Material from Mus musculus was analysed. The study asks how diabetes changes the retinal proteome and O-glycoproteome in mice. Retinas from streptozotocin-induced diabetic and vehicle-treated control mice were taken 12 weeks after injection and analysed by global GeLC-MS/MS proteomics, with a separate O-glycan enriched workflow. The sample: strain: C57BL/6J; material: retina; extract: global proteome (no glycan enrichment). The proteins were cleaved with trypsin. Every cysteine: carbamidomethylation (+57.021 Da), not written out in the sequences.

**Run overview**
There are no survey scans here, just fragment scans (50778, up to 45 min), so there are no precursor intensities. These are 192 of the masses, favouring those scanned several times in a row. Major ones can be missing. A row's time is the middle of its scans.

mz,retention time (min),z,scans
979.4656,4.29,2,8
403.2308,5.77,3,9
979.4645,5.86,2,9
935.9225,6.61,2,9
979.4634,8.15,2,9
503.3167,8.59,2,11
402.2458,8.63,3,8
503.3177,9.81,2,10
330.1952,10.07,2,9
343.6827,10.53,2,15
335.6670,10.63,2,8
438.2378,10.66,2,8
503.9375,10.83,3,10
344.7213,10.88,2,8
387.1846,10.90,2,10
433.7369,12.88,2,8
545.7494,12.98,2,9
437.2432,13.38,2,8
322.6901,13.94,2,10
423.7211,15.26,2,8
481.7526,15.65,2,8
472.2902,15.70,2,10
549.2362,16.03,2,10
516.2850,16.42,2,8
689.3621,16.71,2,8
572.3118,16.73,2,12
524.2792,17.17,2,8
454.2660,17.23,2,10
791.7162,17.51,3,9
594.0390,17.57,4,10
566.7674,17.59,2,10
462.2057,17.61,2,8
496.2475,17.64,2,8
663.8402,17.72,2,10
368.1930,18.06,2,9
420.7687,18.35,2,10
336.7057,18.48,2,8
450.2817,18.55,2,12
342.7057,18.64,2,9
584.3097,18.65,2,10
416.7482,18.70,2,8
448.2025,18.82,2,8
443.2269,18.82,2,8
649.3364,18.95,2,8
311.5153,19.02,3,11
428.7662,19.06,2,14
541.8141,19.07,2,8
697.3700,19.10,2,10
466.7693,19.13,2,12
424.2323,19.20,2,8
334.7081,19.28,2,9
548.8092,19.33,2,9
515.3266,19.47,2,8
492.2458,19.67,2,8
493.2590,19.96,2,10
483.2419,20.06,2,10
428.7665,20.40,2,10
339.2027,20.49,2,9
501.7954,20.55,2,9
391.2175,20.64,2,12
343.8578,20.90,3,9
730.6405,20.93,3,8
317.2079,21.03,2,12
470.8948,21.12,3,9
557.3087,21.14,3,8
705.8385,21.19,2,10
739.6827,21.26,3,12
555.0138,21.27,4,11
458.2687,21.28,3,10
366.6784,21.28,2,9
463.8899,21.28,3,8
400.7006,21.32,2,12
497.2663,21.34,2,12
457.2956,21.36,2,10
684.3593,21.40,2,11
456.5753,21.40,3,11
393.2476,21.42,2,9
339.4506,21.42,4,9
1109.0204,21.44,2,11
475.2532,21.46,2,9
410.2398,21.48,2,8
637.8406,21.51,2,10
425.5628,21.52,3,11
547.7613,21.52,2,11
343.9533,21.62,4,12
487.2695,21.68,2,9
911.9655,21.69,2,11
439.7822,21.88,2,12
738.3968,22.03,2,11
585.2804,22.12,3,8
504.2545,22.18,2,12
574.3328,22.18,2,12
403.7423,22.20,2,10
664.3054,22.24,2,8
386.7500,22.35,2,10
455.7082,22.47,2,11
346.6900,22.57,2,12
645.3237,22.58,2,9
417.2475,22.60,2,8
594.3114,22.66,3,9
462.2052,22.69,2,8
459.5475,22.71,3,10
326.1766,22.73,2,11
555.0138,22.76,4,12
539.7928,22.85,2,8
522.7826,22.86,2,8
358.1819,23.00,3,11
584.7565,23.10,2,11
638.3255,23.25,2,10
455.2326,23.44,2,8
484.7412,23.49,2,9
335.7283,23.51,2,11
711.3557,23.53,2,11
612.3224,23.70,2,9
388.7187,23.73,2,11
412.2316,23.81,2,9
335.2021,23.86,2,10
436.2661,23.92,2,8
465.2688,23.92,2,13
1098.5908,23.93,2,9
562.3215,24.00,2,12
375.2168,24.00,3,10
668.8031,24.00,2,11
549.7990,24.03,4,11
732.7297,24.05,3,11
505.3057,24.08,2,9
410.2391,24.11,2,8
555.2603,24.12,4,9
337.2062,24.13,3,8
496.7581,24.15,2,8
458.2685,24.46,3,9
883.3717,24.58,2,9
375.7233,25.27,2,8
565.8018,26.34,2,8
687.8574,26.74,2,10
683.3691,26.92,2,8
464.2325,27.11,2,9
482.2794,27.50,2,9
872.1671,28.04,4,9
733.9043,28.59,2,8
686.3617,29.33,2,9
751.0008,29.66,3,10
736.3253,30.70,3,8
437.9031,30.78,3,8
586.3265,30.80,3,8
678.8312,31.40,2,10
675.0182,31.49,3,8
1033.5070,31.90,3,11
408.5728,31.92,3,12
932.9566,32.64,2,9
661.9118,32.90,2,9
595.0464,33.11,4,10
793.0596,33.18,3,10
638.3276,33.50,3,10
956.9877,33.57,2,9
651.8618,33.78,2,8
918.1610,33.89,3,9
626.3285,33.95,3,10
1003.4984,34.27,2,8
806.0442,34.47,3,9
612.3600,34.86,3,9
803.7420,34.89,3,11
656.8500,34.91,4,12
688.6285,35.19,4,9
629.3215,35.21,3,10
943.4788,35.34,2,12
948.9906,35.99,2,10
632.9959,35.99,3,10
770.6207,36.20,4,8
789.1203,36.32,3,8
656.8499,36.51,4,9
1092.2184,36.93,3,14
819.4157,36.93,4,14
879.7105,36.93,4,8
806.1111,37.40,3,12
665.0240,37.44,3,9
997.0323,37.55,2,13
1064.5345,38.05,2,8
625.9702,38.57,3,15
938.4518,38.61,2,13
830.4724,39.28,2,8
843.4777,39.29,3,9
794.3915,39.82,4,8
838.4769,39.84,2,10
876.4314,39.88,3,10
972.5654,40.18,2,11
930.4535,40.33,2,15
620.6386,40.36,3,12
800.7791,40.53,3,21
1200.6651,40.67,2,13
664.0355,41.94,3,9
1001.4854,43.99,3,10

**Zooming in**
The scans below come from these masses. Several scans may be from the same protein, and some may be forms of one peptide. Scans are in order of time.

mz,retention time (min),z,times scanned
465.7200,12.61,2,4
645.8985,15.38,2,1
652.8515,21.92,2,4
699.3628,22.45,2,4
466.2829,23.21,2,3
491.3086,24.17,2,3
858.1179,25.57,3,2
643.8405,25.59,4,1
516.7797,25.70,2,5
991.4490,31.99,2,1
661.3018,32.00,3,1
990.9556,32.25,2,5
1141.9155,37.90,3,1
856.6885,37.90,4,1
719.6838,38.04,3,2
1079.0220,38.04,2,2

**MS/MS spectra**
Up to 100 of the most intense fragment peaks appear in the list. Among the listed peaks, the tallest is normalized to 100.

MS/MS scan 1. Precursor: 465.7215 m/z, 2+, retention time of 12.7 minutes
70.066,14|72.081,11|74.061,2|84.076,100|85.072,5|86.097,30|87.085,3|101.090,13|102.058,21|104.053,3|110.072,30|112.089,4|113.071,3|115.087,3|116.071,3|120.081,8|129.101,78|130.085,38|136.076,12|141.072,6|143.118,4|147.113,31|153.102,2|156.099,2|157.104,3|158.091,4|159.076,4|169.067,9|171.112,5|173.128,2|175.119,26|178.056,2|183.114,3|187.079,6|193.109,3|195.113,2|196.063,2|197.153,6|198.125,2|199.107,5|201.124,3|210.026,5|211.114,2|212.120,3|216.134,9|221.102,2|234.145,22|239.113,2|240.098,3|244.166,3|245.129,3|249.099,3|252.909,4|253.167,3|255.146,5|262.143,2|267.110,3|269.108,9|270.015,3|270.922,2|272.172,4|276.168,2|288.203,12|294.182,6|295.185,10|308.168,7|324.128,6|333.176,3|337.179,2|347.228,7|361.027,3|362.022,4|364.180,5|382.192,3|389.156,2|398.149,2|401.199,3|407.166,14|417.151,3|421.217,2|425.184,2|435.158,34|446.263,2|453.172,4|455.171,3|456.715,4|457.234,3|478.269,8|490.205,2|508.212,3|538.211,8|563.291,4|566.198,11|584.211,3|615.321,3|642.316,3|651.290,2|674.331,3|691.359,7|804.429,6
Matches:
- EGEHMLSK: 99%
Interpreted peaks: 86.10 -> imm L/I; 104.05 -> imm M; 110.07 -> imm H; 129.10 -> y1-18; 130.09 -> y1-17; 147.11 -> y1; 159.08 -> a2; 216.13 -> y2-18; 234.15 -> y2; 308.17 -> y5^2; 324.13 -> internal GEH; 347.23 -> y3; 364.18 -> y6-17^2; 382.19 -> internal HML; 398.15 -> internal EHM; 401.20 -> y7^2; 435.16 -> b4-18; 453.17 -> b4; 455.17 -> internal GEHM; 456.72 -> p-18^2; 478.27 -> y4; 566.20 -> b5-18; 584.21 -> b5

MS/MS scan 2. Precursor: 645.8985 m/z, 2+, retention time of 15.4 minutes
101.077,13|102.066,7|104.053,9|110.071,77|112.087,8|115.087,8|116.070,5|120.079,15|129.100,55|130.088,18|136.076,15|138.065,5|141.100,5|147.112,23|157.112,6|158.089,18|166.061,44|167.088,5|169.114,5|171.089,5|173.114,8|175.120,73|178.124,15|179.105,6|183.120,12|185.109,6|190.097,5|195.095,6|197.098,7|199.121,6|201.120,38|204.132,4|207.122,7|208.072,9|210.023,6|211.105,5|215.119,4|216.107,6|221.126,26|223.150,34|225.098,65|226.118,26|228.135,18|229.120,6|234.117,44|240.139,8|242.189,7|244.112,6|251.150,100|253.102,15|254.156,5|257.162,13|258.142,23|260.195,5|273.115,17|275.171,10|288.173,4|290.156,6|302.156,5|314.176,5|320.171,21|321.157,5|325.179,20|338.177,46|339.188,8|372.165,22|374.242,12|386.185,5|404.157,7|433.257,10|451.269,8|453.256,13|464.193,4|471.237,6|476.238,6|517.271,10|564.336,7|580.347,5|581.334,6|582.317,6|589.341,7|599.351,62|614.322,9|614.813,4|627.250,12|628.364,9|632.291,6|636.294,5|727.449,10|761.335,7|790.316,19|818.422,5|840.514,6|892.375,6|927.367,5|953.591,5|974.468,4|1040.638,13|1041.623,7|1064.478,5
Matches:
- LHSILKPQVQK: 99%
Interpreted peaks: 110.07 -> imm H; 130.09 -> y1-17; 147.11 -> y1; 251.15 -> b2; 257.16 -> y2-18; 258.14 -> y2-17; 275.17 -> y2; 320.17 -> b3-18; 338.18 -> b3; 374.24 -> y3; 433.26 -> b4-18; 451.27 -> b4; 564.34 -> b10-17^2; 580.35 -> y10-18^2; 582.32 -> y5-17; 599.35 -> y5; 727.45 -> y6; 840.51 -> y7; 1040.64 -> y9

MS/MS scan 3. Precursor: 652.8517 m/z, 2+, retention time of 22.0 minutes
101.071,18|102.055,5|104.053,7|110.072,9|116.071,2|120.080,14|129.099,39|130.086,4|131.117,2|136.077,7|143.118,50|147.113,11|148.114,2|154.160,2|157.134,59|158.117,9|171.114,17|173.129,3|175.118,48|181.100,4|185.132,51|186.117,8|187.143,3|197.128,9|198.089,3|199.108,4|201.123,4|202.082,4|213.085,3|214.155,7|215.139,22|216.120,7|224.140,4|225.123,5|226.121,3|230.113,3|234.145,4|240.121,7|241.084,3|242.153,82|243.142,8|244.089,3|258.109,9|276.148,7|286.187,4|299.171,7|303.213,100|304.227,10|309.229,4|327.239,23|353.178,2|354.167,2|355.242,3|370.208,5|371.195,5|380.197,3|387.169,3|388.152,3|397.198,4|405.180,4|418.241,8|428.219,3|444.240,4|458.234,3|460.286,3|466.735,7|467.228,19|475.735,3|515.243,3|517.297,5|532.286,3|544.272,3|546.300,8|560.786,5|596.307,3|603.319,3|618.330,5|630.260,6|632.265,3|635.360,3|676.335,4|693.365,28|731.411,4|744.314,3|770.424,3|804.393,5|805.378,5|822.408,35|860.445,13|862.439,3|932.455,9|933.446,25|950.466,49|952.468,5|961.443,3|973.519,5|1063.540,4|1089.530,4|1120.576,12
Matches:
- LAGIQEFQDKR: 99%
Interpreted peaks: 101.07 -> imm Q; 102.06 -> imm E; 120.08 -> imm F; 143.12 -> internal GI-28; 157.13 -> a2; 171.11 -> internal GI; 175.12 -> y1; 214.16 -> a3; 224.14 -> b3-18; 230.11 -> internal QE-28; 242.15 -> b3; 258.11 -> internal QE; 286.19 -> y2-17; 299.17 -> internal GIQ; 303.21 -> y2; 370.21 -> internal AGIQ; 418.24 -> y3; 466.74 -> y7-18^2; 467.23 -> y7-17^2; 475.74 -> y7^2; 532.29 -> y8^2; 546.30 -> y4; 560.79 -> y9^2; 596.31 -> y10^2; 676.34 -> y5-17; 693.37 -> y5; 804.39 -> y6-18; 805.38 -> y6-17; 822.41 -> y6; 932.46 -> y7-18; 933.45 -> y7-17; 950.47 -> y7; 1063.54 -> y8; 1120.58 -> y9

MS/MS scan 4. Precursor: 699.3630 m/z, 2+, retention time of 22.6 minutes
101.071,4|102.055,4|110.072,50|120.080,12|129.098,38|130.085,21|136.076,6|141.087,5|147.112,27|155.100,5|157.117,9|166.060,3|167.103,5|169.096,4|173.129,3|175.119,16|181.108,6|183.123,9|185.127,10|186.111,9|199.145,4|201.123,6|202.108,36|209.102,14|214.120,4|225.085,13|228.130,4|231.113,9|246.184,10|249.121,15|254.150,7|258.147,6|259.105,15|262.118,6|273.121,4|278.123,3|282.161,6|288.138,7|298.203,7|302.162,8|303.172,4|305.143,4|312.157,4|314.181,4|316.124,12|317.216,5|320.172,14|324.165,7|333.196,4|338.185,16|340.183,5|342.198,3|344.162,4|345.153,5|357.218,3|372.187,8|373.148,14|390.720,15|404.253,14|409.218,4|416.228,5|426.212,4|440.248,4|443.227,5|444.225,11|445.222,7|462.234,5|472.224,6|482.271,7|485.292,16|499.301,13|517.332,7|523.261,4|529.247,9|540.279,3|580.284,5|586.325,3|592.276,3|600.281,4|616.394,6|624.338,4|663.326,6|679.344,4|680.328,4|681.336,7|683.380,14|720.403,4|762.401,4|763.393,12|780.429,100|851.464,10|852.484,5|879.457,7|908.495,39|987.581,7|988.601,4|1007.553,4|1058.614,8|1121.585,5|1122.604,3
Matches:
- EFGGVGAPPSPGVAR: 99%
Interpreted peaks: 102.06 -> a1; 120.08 -> imm F; 175.12 -> y1; 249.12 -> a2; 254.15 -> internal PGV; 259.11 -> b2-18; 262.12 -> internal FGG; 316.12 -> b3-18; 333.20 -> y7-18^2; 342.20 -> y7^2; 373.15 -> b4-18; 390.72 -> y8^2; 472.22 -> b5-18; 482.27 -> y5-17; 499.30 -> y5; 529.25 -> b6-18; 586.33 -> y6; 600.28 -> b7-18; 683.38 -> y7; 763.39 -> y8-17; 780.43 -> y8; 851.46 -> y9; 908.50 -> y10; 1007.55 -> y11; 1121.59 -> y13
Probable second peptide in the scan: LSHANSAVVLSAVK [z=2] - 147.11 -> y1; 201.12 -> b2; 317.22 -> y3; 409.22 -> b4; 517.33 -> y5; 523.26 -> b5; 987.58 -> y10; 1058.61 -> y11

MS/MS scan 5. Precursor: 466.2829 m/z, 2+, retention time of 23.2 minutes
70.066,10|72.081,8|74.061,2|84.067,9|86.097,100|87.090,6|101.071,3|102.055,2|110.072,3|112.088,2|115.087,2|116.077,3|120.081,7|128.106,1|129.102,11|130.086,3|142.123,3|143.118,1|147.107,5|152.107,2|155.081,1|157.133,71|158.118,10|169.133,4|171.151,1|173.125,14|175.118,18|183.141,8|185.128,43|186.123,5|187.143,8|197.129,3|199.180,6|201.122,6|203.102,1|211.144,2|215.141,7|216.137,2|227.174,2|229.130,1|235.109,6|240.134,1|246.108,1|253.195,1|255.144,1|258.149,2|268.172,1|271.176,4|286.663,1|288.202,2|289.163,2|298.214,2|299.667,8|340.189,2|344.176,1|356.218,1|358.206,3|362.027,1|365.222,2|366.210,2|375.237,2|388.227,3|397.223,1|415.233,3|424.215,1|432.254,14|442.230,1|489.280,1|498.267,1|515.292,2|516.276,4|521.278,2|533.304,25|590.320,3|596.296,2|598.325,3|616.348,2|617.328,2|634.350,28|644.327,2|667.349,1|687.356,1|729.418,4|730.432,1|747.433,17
Matches:
- ALLTTGSLR: 99%
Interpreted peaks: 74.06 -> imm T; 86.10 -> imm L/I; 112.09 -> imm R-17; 157.13 -> a2; 175.12 -> y1; 185.13 -> b2; 199.18 -> internal LL-28; 201.12 -> internal SL; 203.10 -> internal TT; 227.17 -> internal LL; 246.11 -> internal TGS; 258.15 -> y5-18^2; 271.18 -> y2-17; 288.20 -> y2; 298.21 -> b3; 358.21 -> y3-17; 375.24 -> y3; 415.23 -> y4-17; 432.25 -> y4; 515.29 -> y5-18; 516.28 -> y5-17; 533.30 -> y5; 617.33 -> y6-17; 634.35 -> y6; 729.42 -> y7-18; 747.43 -> y7

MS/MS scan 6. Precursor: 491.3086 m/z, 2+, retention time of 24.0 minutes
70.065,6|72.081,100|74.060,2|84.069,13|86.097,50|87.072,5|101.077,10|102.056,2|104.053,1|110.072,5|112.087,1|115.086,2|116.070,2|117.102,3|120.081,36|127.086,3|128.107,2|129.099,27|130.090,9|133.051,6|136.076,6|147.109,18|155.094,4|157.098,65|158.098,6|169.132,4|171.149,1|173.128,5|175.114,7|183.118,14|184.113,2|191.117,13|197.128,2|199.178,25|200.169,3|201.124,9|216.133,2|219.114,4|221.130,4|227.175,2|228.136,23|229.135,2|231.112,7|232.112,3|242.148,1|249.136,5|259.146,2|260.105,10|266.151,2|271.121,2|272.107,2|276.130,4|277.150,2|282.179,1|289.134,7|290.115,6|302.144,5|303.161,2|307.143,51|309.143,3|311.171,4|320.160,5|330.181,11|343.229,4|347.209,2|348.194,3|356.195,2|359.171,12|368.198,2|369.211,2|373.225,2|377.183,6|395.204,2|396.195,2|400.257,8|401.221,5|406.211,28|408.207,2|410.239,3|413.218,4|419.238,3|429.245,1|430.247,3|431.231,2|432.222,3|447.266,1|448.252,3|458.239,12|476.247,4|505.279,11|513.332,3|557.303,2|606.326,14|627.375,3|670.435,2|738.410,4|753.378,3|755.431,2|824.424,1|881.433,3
Matches:
- LIQNLGPVK: 99%
Interpreted peaks: 70.07 -> imm P; 72.08 -> imm V; 86.10 -> imm L/I; 129.10 -> y1-18; 147.11 -> y1; 199.18 -> a2; 227.18 -> b2; 343.23 -> y3; 513.33 -> y5; 627.38 -> y6; 738.41 -> y7-17; 755.43 -> y7

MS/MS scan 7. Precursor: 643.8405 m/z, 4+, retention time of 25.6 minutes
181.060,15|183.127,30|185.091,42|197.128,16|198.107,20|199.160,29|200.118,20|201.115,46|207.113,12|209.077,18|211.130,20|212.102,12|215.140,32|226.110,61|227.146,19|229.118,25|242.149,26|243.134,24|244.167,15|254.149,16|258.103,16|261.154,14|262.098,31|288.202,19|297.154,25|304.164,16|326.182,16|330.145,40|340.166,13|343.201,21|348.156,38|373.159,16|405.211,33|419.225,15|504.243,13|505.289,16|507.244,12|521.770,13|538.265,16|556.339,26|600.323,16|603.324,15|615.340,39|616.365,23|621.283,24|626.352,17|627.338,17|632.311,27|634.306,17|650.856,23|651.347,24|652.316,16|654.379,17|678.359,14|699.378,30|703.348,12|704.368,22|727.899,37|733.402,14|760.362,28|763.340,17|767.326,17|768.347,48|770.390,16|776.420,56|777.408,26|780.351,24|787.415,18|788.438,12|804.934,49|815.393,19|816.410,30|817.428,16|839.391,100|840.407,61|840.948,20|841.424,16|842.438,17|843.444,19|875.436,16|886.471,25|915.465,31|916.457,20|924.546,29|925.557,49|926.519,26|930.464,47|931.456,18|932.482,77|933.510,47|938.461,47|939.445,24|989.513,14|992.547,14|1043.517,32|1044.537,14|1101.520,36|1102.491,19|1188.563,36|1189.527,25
Matches:
- NQPSPQAGLAGPGPAGYGAARPTIPAR: 90%
Interpreted peaks: 326.18 -> y3-17; 340.17 -> b3; 505.29 -> y10^2; 615.34 -> y12^2; 634.31 -> b6-18; 650.86 -> y13^2; 652.32 -> b6; 699.38 -> y14^2; 727.90 -> y15^2; 763.34 -> b8-17; 776.42 -> y16^2; 777.41 -> y25^3; 780.35 -> b8; 804.93 -> y17^2; 875.44 -> b9-18; 992.55 -> y10-17; 1101.52 -> b12-17

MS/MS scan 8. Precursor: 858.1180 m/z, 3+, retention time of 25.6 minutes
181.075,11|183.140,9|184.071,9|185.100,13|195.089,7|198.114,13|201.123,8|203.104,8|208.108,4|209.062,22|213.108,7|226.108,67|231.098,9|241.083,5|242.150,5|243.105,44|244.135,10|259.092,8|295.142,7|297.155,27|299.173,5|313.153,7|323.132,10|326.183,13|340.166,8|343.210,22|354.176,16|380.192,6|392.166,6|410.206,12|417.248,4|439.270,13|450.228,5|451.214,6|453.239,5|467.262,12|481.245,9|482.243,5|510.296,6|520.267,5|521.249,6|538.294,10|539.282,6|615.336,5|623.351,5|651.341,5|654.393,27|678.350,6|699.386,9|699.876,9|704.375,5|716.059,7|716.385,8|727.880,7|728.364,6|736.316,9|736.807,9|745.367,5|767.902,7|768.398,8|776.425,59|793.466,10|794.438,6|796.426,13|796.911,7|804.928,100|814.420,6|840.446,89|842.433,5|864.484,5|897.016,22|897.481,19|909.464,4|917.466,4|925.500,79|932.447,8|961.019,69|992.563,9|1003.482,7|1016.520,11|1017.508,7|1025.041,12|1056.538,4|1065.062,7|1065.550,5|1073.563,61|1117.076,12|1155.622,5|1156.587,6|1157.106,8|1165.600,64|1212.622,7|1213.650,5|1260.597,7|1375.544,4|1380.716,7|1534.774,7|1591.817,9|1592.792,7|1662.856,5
Same neutral mass as scan 7, at another charge and at about the same time. Shared peaks include scan 7's b3, y12^2, y14^2, y16^2 and y17^2.
Matches:
- NQPSPQAGLAGPGPAGYGAARPTIPAR: 99%
Interpreted peaks: 242.15 -> internal AGL; 243.11 -> b2; 297.16 -> internal PQA; 323.13 -> b3-17; 326.18 -> y3-17; 340.17 -> b3; 343.21 -> y3; 354.18 -> internal PQAG; 380.19 -> internal PGPAG; 439.27 -> y4-17; 538.29 -> internal PQAGLA; 615.34 -> y12^2; 654.39 -> y6; 699.39 -> y14^2; 727.88 -> y15^2; 767.90 -> y16-17^2; 768.40 -> y16-17^2 iso1; 776.43 -> y16^2; 793.47 -> y7-17; 796.43 -> y17-17^2; 804.93 -> y17^2; 840.45 -> y18^2; 864.48 -> y8-17; 925.50 -> y20^2; 961.02 -> y21^2; 992.56 -> y10-17; 1003.48 -> b11-18; 1016.52 -> y22-17^2; 1025.04 -> y22^2; 1065.06 -> y23-17^2; 1073.56 -> y23^2; 1117.08 -> y24^2; 1155.62 -> y11-17; 1156.59 -> y25-18^2; 1157.11 -> y25-17^2; 1165.60 -> y25^2; 1212.62 -> y12-17; 1380.72 -> y14-17; 1534.77 -> y16-17; 1591.82 -> y17-17; 1662.86 -> y18-17

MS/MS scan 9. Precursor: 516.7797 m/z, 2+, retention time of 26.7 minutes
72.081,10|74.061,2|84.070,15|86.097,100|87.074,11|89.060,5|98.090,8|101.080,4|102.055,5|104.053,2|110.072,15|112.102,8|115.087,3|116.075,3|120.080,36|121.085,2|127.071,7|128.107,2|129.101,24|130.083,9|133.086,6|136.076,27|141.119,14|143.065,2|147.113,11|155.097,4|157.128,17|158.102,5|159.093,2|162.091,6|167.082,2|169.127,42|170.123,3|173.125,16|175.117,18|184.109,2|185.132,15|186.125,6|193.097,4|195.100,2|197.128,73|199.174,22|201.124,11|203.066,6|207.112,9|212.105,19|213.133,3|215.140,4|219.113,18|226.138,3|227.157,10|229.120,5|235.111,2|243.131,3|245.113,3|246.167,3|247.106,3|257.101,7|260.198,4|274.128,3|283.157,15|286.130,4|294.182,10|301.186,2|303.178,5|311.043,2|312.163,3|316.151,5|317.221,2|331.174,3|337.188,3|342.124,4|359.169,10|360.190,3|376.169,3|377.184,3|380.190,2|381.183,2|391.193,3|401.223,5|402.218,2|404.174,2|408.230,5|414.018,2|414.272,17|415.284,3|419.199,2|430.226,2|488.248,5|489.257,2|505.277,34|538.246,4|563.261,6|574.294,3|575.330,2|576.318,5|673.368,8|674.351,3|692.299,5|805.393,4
Matches:
- KGSSPGRSTR: 90%
Interpreted peaks: 175.12 -> y1; 186.13 -> b2; 229.12 -> b5^2; 337.19 -> y6^2; 360.19 -> b4; 576.32 -> y5; 673.37 -> y6

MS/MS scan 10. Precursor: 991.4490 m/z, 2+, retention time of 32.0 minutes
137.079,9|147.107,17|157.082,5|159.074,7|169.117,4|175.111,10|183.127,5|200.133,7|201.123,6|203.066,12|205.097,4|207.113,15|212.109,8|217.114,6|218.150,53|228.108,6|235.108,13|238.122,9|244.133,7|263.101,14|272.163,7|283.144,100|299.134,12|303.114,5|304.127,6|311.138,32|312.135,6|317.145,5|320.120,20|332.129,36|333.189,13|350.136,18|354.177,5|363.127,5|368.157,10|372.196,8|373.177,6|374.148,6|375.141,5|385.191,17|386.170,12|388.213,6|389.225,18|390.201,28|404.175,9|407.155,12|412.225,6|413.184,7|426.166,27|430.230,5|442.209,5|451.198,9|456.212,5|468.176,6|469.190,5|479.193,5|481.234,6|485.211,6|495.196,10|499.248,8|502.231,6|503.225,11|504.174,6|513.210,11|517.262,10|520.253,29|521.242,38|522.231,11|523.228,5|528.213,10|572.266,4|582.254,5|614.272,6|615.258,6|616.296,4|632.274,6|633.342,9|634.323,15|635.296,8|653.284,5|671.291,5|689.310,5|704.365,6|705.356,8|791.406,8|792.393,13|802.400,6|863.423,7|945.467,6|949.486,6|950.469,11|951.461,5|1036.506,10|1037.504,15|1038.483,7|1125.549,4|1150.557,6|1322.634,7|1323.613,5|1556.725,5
Matches:
- YFDSFGDLSSASAIMGN[Deamidated]AK: 98%
Interpreted peaks: 201.12 -> y2-17; 218.15 -> y2; 272.16 -> internal SAI; 283.14 -> a2; 311.14 -> b2; 317.15 -> internal SASA; 350.14 -> internal FDS; 373.18 -> y4-17; 390.20 -> y4; 407.16 -> internal DSFG; 426.17 -> b3; 495.20 -> b4-18; 521.24 -> y5; 634.32 -> y6; 705.36 -> y7; 792.39 -> y8; 863.42 -> y9; 950.47 -> y10; 1037.50 -> y11; 1150.56 -> y12; 1322.63 -> y14; 1556.73 -> y16

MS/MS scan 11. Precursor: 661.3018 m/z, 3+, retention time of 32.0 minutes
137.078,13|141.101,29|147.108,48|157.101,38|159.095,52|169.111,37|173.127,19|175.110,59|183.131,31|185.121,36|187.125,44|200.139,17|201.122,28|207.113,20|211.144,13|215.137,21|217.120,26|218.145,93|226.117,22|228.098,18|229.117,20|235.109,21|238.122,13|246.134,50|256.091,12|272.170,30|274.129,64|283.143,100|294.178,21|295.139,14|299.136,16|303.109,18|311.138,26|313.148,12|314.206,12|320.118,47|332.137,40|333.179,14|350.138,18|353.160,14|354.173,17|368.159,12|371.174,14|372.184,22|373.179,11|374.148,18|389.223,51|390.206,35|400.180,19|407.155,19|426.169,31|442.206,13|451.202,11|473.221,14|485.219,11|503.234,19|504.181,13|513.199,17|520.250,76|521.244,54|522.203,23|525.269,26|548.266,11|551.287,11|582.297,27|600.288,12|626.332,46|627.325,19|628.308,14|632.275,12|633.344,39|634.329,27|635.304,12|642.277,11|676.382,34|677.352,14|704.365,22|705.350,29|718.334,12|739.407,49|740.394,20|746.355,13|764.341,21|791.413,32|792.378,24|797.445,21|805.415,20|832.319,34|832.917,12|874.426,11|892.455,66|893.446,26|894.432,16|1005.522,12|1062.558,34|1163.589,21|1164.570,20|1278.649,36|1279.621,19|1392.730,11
Matches:
- YFDSFGDLSSASAIMGN[Deamidated]AK: 20%
- YFDSFGDLSSASAIMGNAK via the M+1 peak: 20%
Deamidation and a 13C precursor both add about 1 Da.
Interpreted peaks under the best match: 200.14 -> y2-18; 201.12 -> y2-17; 283.14 -> a2; 311.14 -> b2; 333.18 -> y3; 373.18 -> y4-17; 390.21 -> y4; 426.17 -> b3; 513.20 -> b4; 521.24 -> y5; 634.33 -> y6; 705.35 -> y7; 792.38 -> y8; 832.32 -> b7

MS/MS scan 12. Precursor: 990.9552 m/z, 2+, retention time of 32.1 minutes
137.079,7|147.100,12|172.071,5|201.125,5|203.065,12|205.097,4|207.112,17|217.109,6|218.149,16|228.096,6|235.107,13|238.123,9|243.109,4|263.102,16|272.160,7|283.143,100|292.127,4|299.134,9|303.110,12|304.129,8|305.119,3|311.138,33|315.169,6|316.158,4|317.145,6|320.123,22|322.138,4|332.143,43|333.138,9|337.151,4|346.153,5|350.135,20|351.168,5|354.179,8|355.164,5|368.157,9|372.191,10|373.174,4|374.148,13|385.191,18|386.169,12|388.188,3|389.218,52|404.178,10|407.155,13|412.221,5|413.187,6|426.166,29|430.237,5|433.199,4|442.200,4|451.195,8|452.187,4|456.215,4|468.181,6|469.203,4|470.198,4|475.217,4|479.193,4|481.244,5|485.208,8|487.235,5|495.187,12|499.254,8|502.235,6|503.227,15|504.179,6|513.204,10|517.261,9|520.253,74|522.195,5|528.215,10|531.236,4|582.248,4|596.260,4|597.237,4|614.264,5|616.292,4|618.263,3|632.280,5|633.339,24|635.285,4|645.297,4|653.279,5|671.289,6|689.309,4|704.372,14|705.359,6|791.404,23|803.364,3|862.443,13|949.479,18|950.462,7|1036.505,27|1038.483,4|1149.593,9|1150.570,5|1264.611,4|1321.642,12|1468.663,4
Against scan 10, this peptide measures about 0.99 Da lighter. The peaks in common include scan 10's b2, b3 and y2. Shifted by that mass: scan 10's y4 to 389.22, y5 to 520.25, y6 to 633.34, y7 to 704.37, y8 to 791.40.
Matches:
- YFDSFGDLSSASAIMGNAK: 99%
Interpreted peaks: 172.07 -> internal GN; 201.13 -> y2-17; 203.07 -> internal DS; 205.10 -> internal FG; 207.11 -> internal SF-28; 218.15 -> y2; 235.11 -> internal SF; 243.11 -> internal GNA; 263.10 -> internal FD; 272.16 -> internal SAI; 283.14 -> a2; 292.13 -> internal SFG; 303.11 -> internal MGN; 311.14 -> b2; 315.17 -> y3-17; 317.15 -> internal SASA; 320.12 -> internal FGD; 333.14 -> internal SSAS; 350.14 -> internal FDS; 372.19 -> y4-17; 373.17 -> internal GDLS; 374.15 -> internal MGNA; 389.22 -> y4; 407.16 -> internal DSFG; 426.17 -> b3; 495.19 -> b4-18; 503.23 -> y5-17; 513.20 -> b4; 520.25 -> y5; 633.34 -> y6; 704.37 -> y7; 791.40 -> y8; 862.44 -> y9; 949.48 -> y10; 1036.51 -> y11; 1149.59 -> y12; 1264.61 -> y13; 1321.64 -> y14

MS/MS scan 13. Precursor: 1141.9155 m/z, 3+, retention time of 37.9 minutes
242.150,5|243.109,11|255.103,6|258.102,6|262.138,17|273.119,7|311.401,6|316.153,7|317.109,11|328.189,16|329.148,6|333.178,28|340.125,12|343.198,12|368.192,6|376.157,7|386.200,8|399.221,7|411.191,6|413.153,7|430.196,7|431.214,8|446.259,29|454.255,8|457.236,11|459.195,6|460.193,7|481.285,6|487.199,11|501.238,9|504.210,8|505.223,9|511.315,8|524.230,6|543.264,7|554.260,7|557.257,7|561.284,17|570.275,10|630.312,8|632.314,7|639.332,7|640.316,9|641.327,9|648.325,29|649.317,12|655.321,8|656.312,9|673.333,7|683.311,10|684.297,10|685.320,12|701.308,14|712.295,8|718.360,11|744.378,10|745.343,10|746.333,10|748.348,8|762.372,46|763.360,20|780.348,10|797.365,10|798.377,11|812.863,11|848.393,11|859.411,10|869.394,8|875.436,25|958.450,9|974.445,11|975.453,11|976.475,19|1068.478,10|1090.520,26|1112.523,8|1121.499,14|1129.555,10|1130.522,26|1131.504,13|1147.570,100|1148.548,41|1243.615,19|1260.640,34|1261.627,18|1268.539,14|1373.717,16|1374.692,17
Matches:
- TIQNNFFDSSKQEAIDVLLLGNTLNSDLADK: 99%
Interpreted peaks: 242.15 -> internal IQ; 243.11 -> internal QN; 262.14 -> y2; 273.12 -> internal GNT; 316.15 -> y3-17; 317.11 -> internal NSD; 333.18 -> y3; 343.20 -> b3; 368.19 -> internal KQE-18; 376.16 -> internal NNF; 386.20 -> internal KQE; 399.22 -> internal AIDV; 446.26 -> y4; 457.24 -> b4; 554.26 -> b5-17; 561.28 -> y5; 630.31 -> y6-18; 648.33 -> y6; 718.36 -> b6; 745.34 -> y7-17; 762.37 -> y7; 797.37 -> b14-17^2; 848.39 -> b7-17; 875.44 -> y8; 976.48 -> y9; 1090.52 -> y10; 1129.56 -> y11-18; 1130.52 -> y11-17; 1147.57 -> y11; 1243.62 -> y12-17; 1260.64 -> y12; 1373.72 -> y13

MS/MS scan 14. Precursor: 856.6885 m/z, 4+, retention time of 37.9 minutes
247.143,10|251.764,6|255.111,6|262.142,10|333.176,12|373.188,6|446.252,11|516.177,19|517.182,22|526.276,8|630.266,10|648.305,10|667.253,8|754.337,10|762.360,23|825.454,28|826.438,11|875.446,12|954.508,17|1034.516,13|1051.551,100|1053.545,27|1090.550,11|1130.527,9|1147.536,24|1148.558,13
The same neutral mass as scan 13, in a different charge state and at about the same time. The peaks in common include scan 13's y2, y3, y7 and y8.
Matches:
- TIQNNFFDSSKQEAIDVLLLGNTLNSDLADK: 60%
Interpreted peaks: 262.14 -> y2; 333.18 -> y3; 762.36 -> y7; 875.45 -> y8; 1090.55 -> y10; 1130.53 -> y11-17

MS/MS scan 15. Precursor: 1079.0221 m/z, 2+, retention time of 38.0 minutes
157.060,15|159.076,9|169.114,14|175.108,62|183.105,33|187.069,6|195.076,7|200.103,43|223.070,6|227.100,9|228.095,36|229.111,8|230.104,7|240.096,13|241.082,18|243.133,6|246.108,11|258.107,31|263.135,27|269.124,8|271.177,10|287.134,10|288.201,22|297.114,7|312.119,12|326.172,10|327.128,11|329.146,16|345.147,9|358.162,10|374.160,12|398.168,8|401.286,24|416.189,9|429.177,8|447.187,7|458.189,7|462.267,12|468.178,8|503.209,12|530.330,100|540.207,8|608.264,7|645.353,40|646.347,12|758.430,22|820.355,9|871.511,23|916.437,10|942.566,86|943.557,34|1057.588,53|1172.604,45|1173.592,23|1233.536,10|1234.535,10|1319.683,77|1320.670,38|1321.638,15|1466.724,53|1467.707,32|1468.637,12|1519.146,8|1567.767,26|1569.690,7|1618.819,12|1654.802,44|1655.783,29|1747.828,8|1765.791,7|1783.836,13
Matches:
- SSAQESTFFDDALIDELLR: 99%
Interpreted peaks: 157.06 -> b2-18; 159.08 -> internal SA; 187.07 -> internal DA; 200.10 -> internal AQ; 228.10 -> b3-18; 240.10 -> internal QE-18; 243.13 -> internal EL; 246.11 -> b3; 258.11 -> internal QE; 269.12 -> internal SAQ-18; 271.18 -> y2-17; 287.13 -> internal SAQ; 288.20 -> y2; 329.15 -> internal AQE; 358.16 -> internal IDE; 374.16 -> b4; 401.29 -> y3; 503.21 -> b5; 530.33 -> y4; 645.35 -> y5; 758.43 -> y6; 820.36 -> b8-18; 871.51 -> y7; 942.57 -> y8; 1057.59 -> y9; 1172.60 -> y10; 1319.68 -> y11; 1466.72 -> y12; 1567.77 -> y13; 1654.80 -> y14; 1783.84 -> y15

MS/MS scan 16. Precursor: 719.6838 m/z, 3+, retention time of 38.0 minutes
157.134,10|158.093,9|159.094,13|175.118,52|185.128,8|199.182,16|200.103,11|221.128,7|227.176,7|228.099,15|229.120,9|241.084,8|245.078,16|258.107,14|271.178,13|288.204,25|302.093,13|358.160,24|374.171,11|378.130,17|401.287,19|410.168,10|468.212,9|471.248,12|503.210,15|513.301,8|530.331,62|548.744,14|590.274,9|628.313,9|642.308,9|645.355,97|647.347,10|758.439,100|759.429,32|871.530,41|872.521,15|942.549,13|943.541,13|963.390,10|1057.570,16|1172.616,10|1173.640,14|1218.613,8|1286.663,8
The same neutral mass as scan 15, in a different charge state and at about the same time. The peaks in common include scan 15's y2, y3, y4, y5, y6, y7, y8 and y10.
Matches:
- SSAQESTFFDDALIDELLR: 99%
Interpreted peaks: 157.13 -> internal AL-28; 158.09 -> y1-17; 175.12 -> y1; 185.13 -> internal AL; 199.18 -> internal LI-28; 200.10 -> internal AQ; 227.18 -> internal LI; 228.10 -> b3-18; 229.12 -> internal ID; 245.08 -> internal DE; 258.11 -> internal QE; 271.18 -> y2-17; 288.20 -> y2; 358.16 -> internal IDE; 374.17 -> b4; 378.13 -> internal FDD; 401.29 -> y3; 410.17 -> internal FFD; 471.25 -> internal LIDE; 503.21 -> b5; 513.30 -> y4-17; 530.33 -> y4; 645.36 -> y5; 758.44 -> y6; 871.53 -> y7; 942.55 -> y8; 1172.62 -> y10

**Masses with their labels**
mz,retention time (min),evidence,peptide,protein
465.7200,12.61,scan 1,EGEHMLSK,Synj1
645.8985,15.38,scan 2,LHSILKPQVQK,Synj1
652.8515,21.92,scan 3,LAGIQEFQDKR,Synj1
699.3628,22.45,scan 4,EFGGVGAPPSPGVAR,Synj1
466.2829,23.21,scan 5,ALLTTGSLR,Synj1
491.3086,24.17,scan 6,LIQNLGPVK,Inpp1
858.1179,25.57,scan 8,NQPSPQAGLAGPGPAGYGAARPTIPAR,Synj1
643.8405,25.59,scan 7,NQPSPQAGLAGPGPAGYGAARPTIPAR,Synj1
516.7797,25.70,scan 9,KGSSPGRSTR,Srrm1
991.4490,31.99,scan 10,YFDSFGDLSSASAIMGN[Deamidated]AK,Hbb-bs
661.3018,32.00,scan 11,YFDSFGDLSSASAIMGN[Deamidated]AK (only a guess),"Hbb-bs, if the peptide is right"
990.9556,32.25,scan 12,YFDSFGDLSSASAIMGNAK,Hbb-bs
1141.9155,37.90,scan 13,TIQNNFFDSSKQEAIDVLLLGNTLNSDLADK,Synj1
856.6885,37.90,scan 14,TIQNNFFDSSKQEAIDVLLLGNTLNSDLADK (uncertain),"Synj1, if the peptide is right"
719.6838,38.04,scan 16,SSAQESTFFDDALIDELLR,Synj1
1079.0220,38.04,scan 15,SSAQESTFFDDALIDELLR,Synj1

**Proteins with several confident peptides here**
- Scans 1, 2, 3, 4, 5, 7, 8, 13, 15 and 16: 8 peptides of Synaptojanin-1 (Synj1, Q8CHC4). These scans cover residues 306-313, 347-357, 462-492, 495-503, 568-578, 902-920, 1138-1152 and 1172-1198 of its 1574 residues. Scan 14 may belong here too.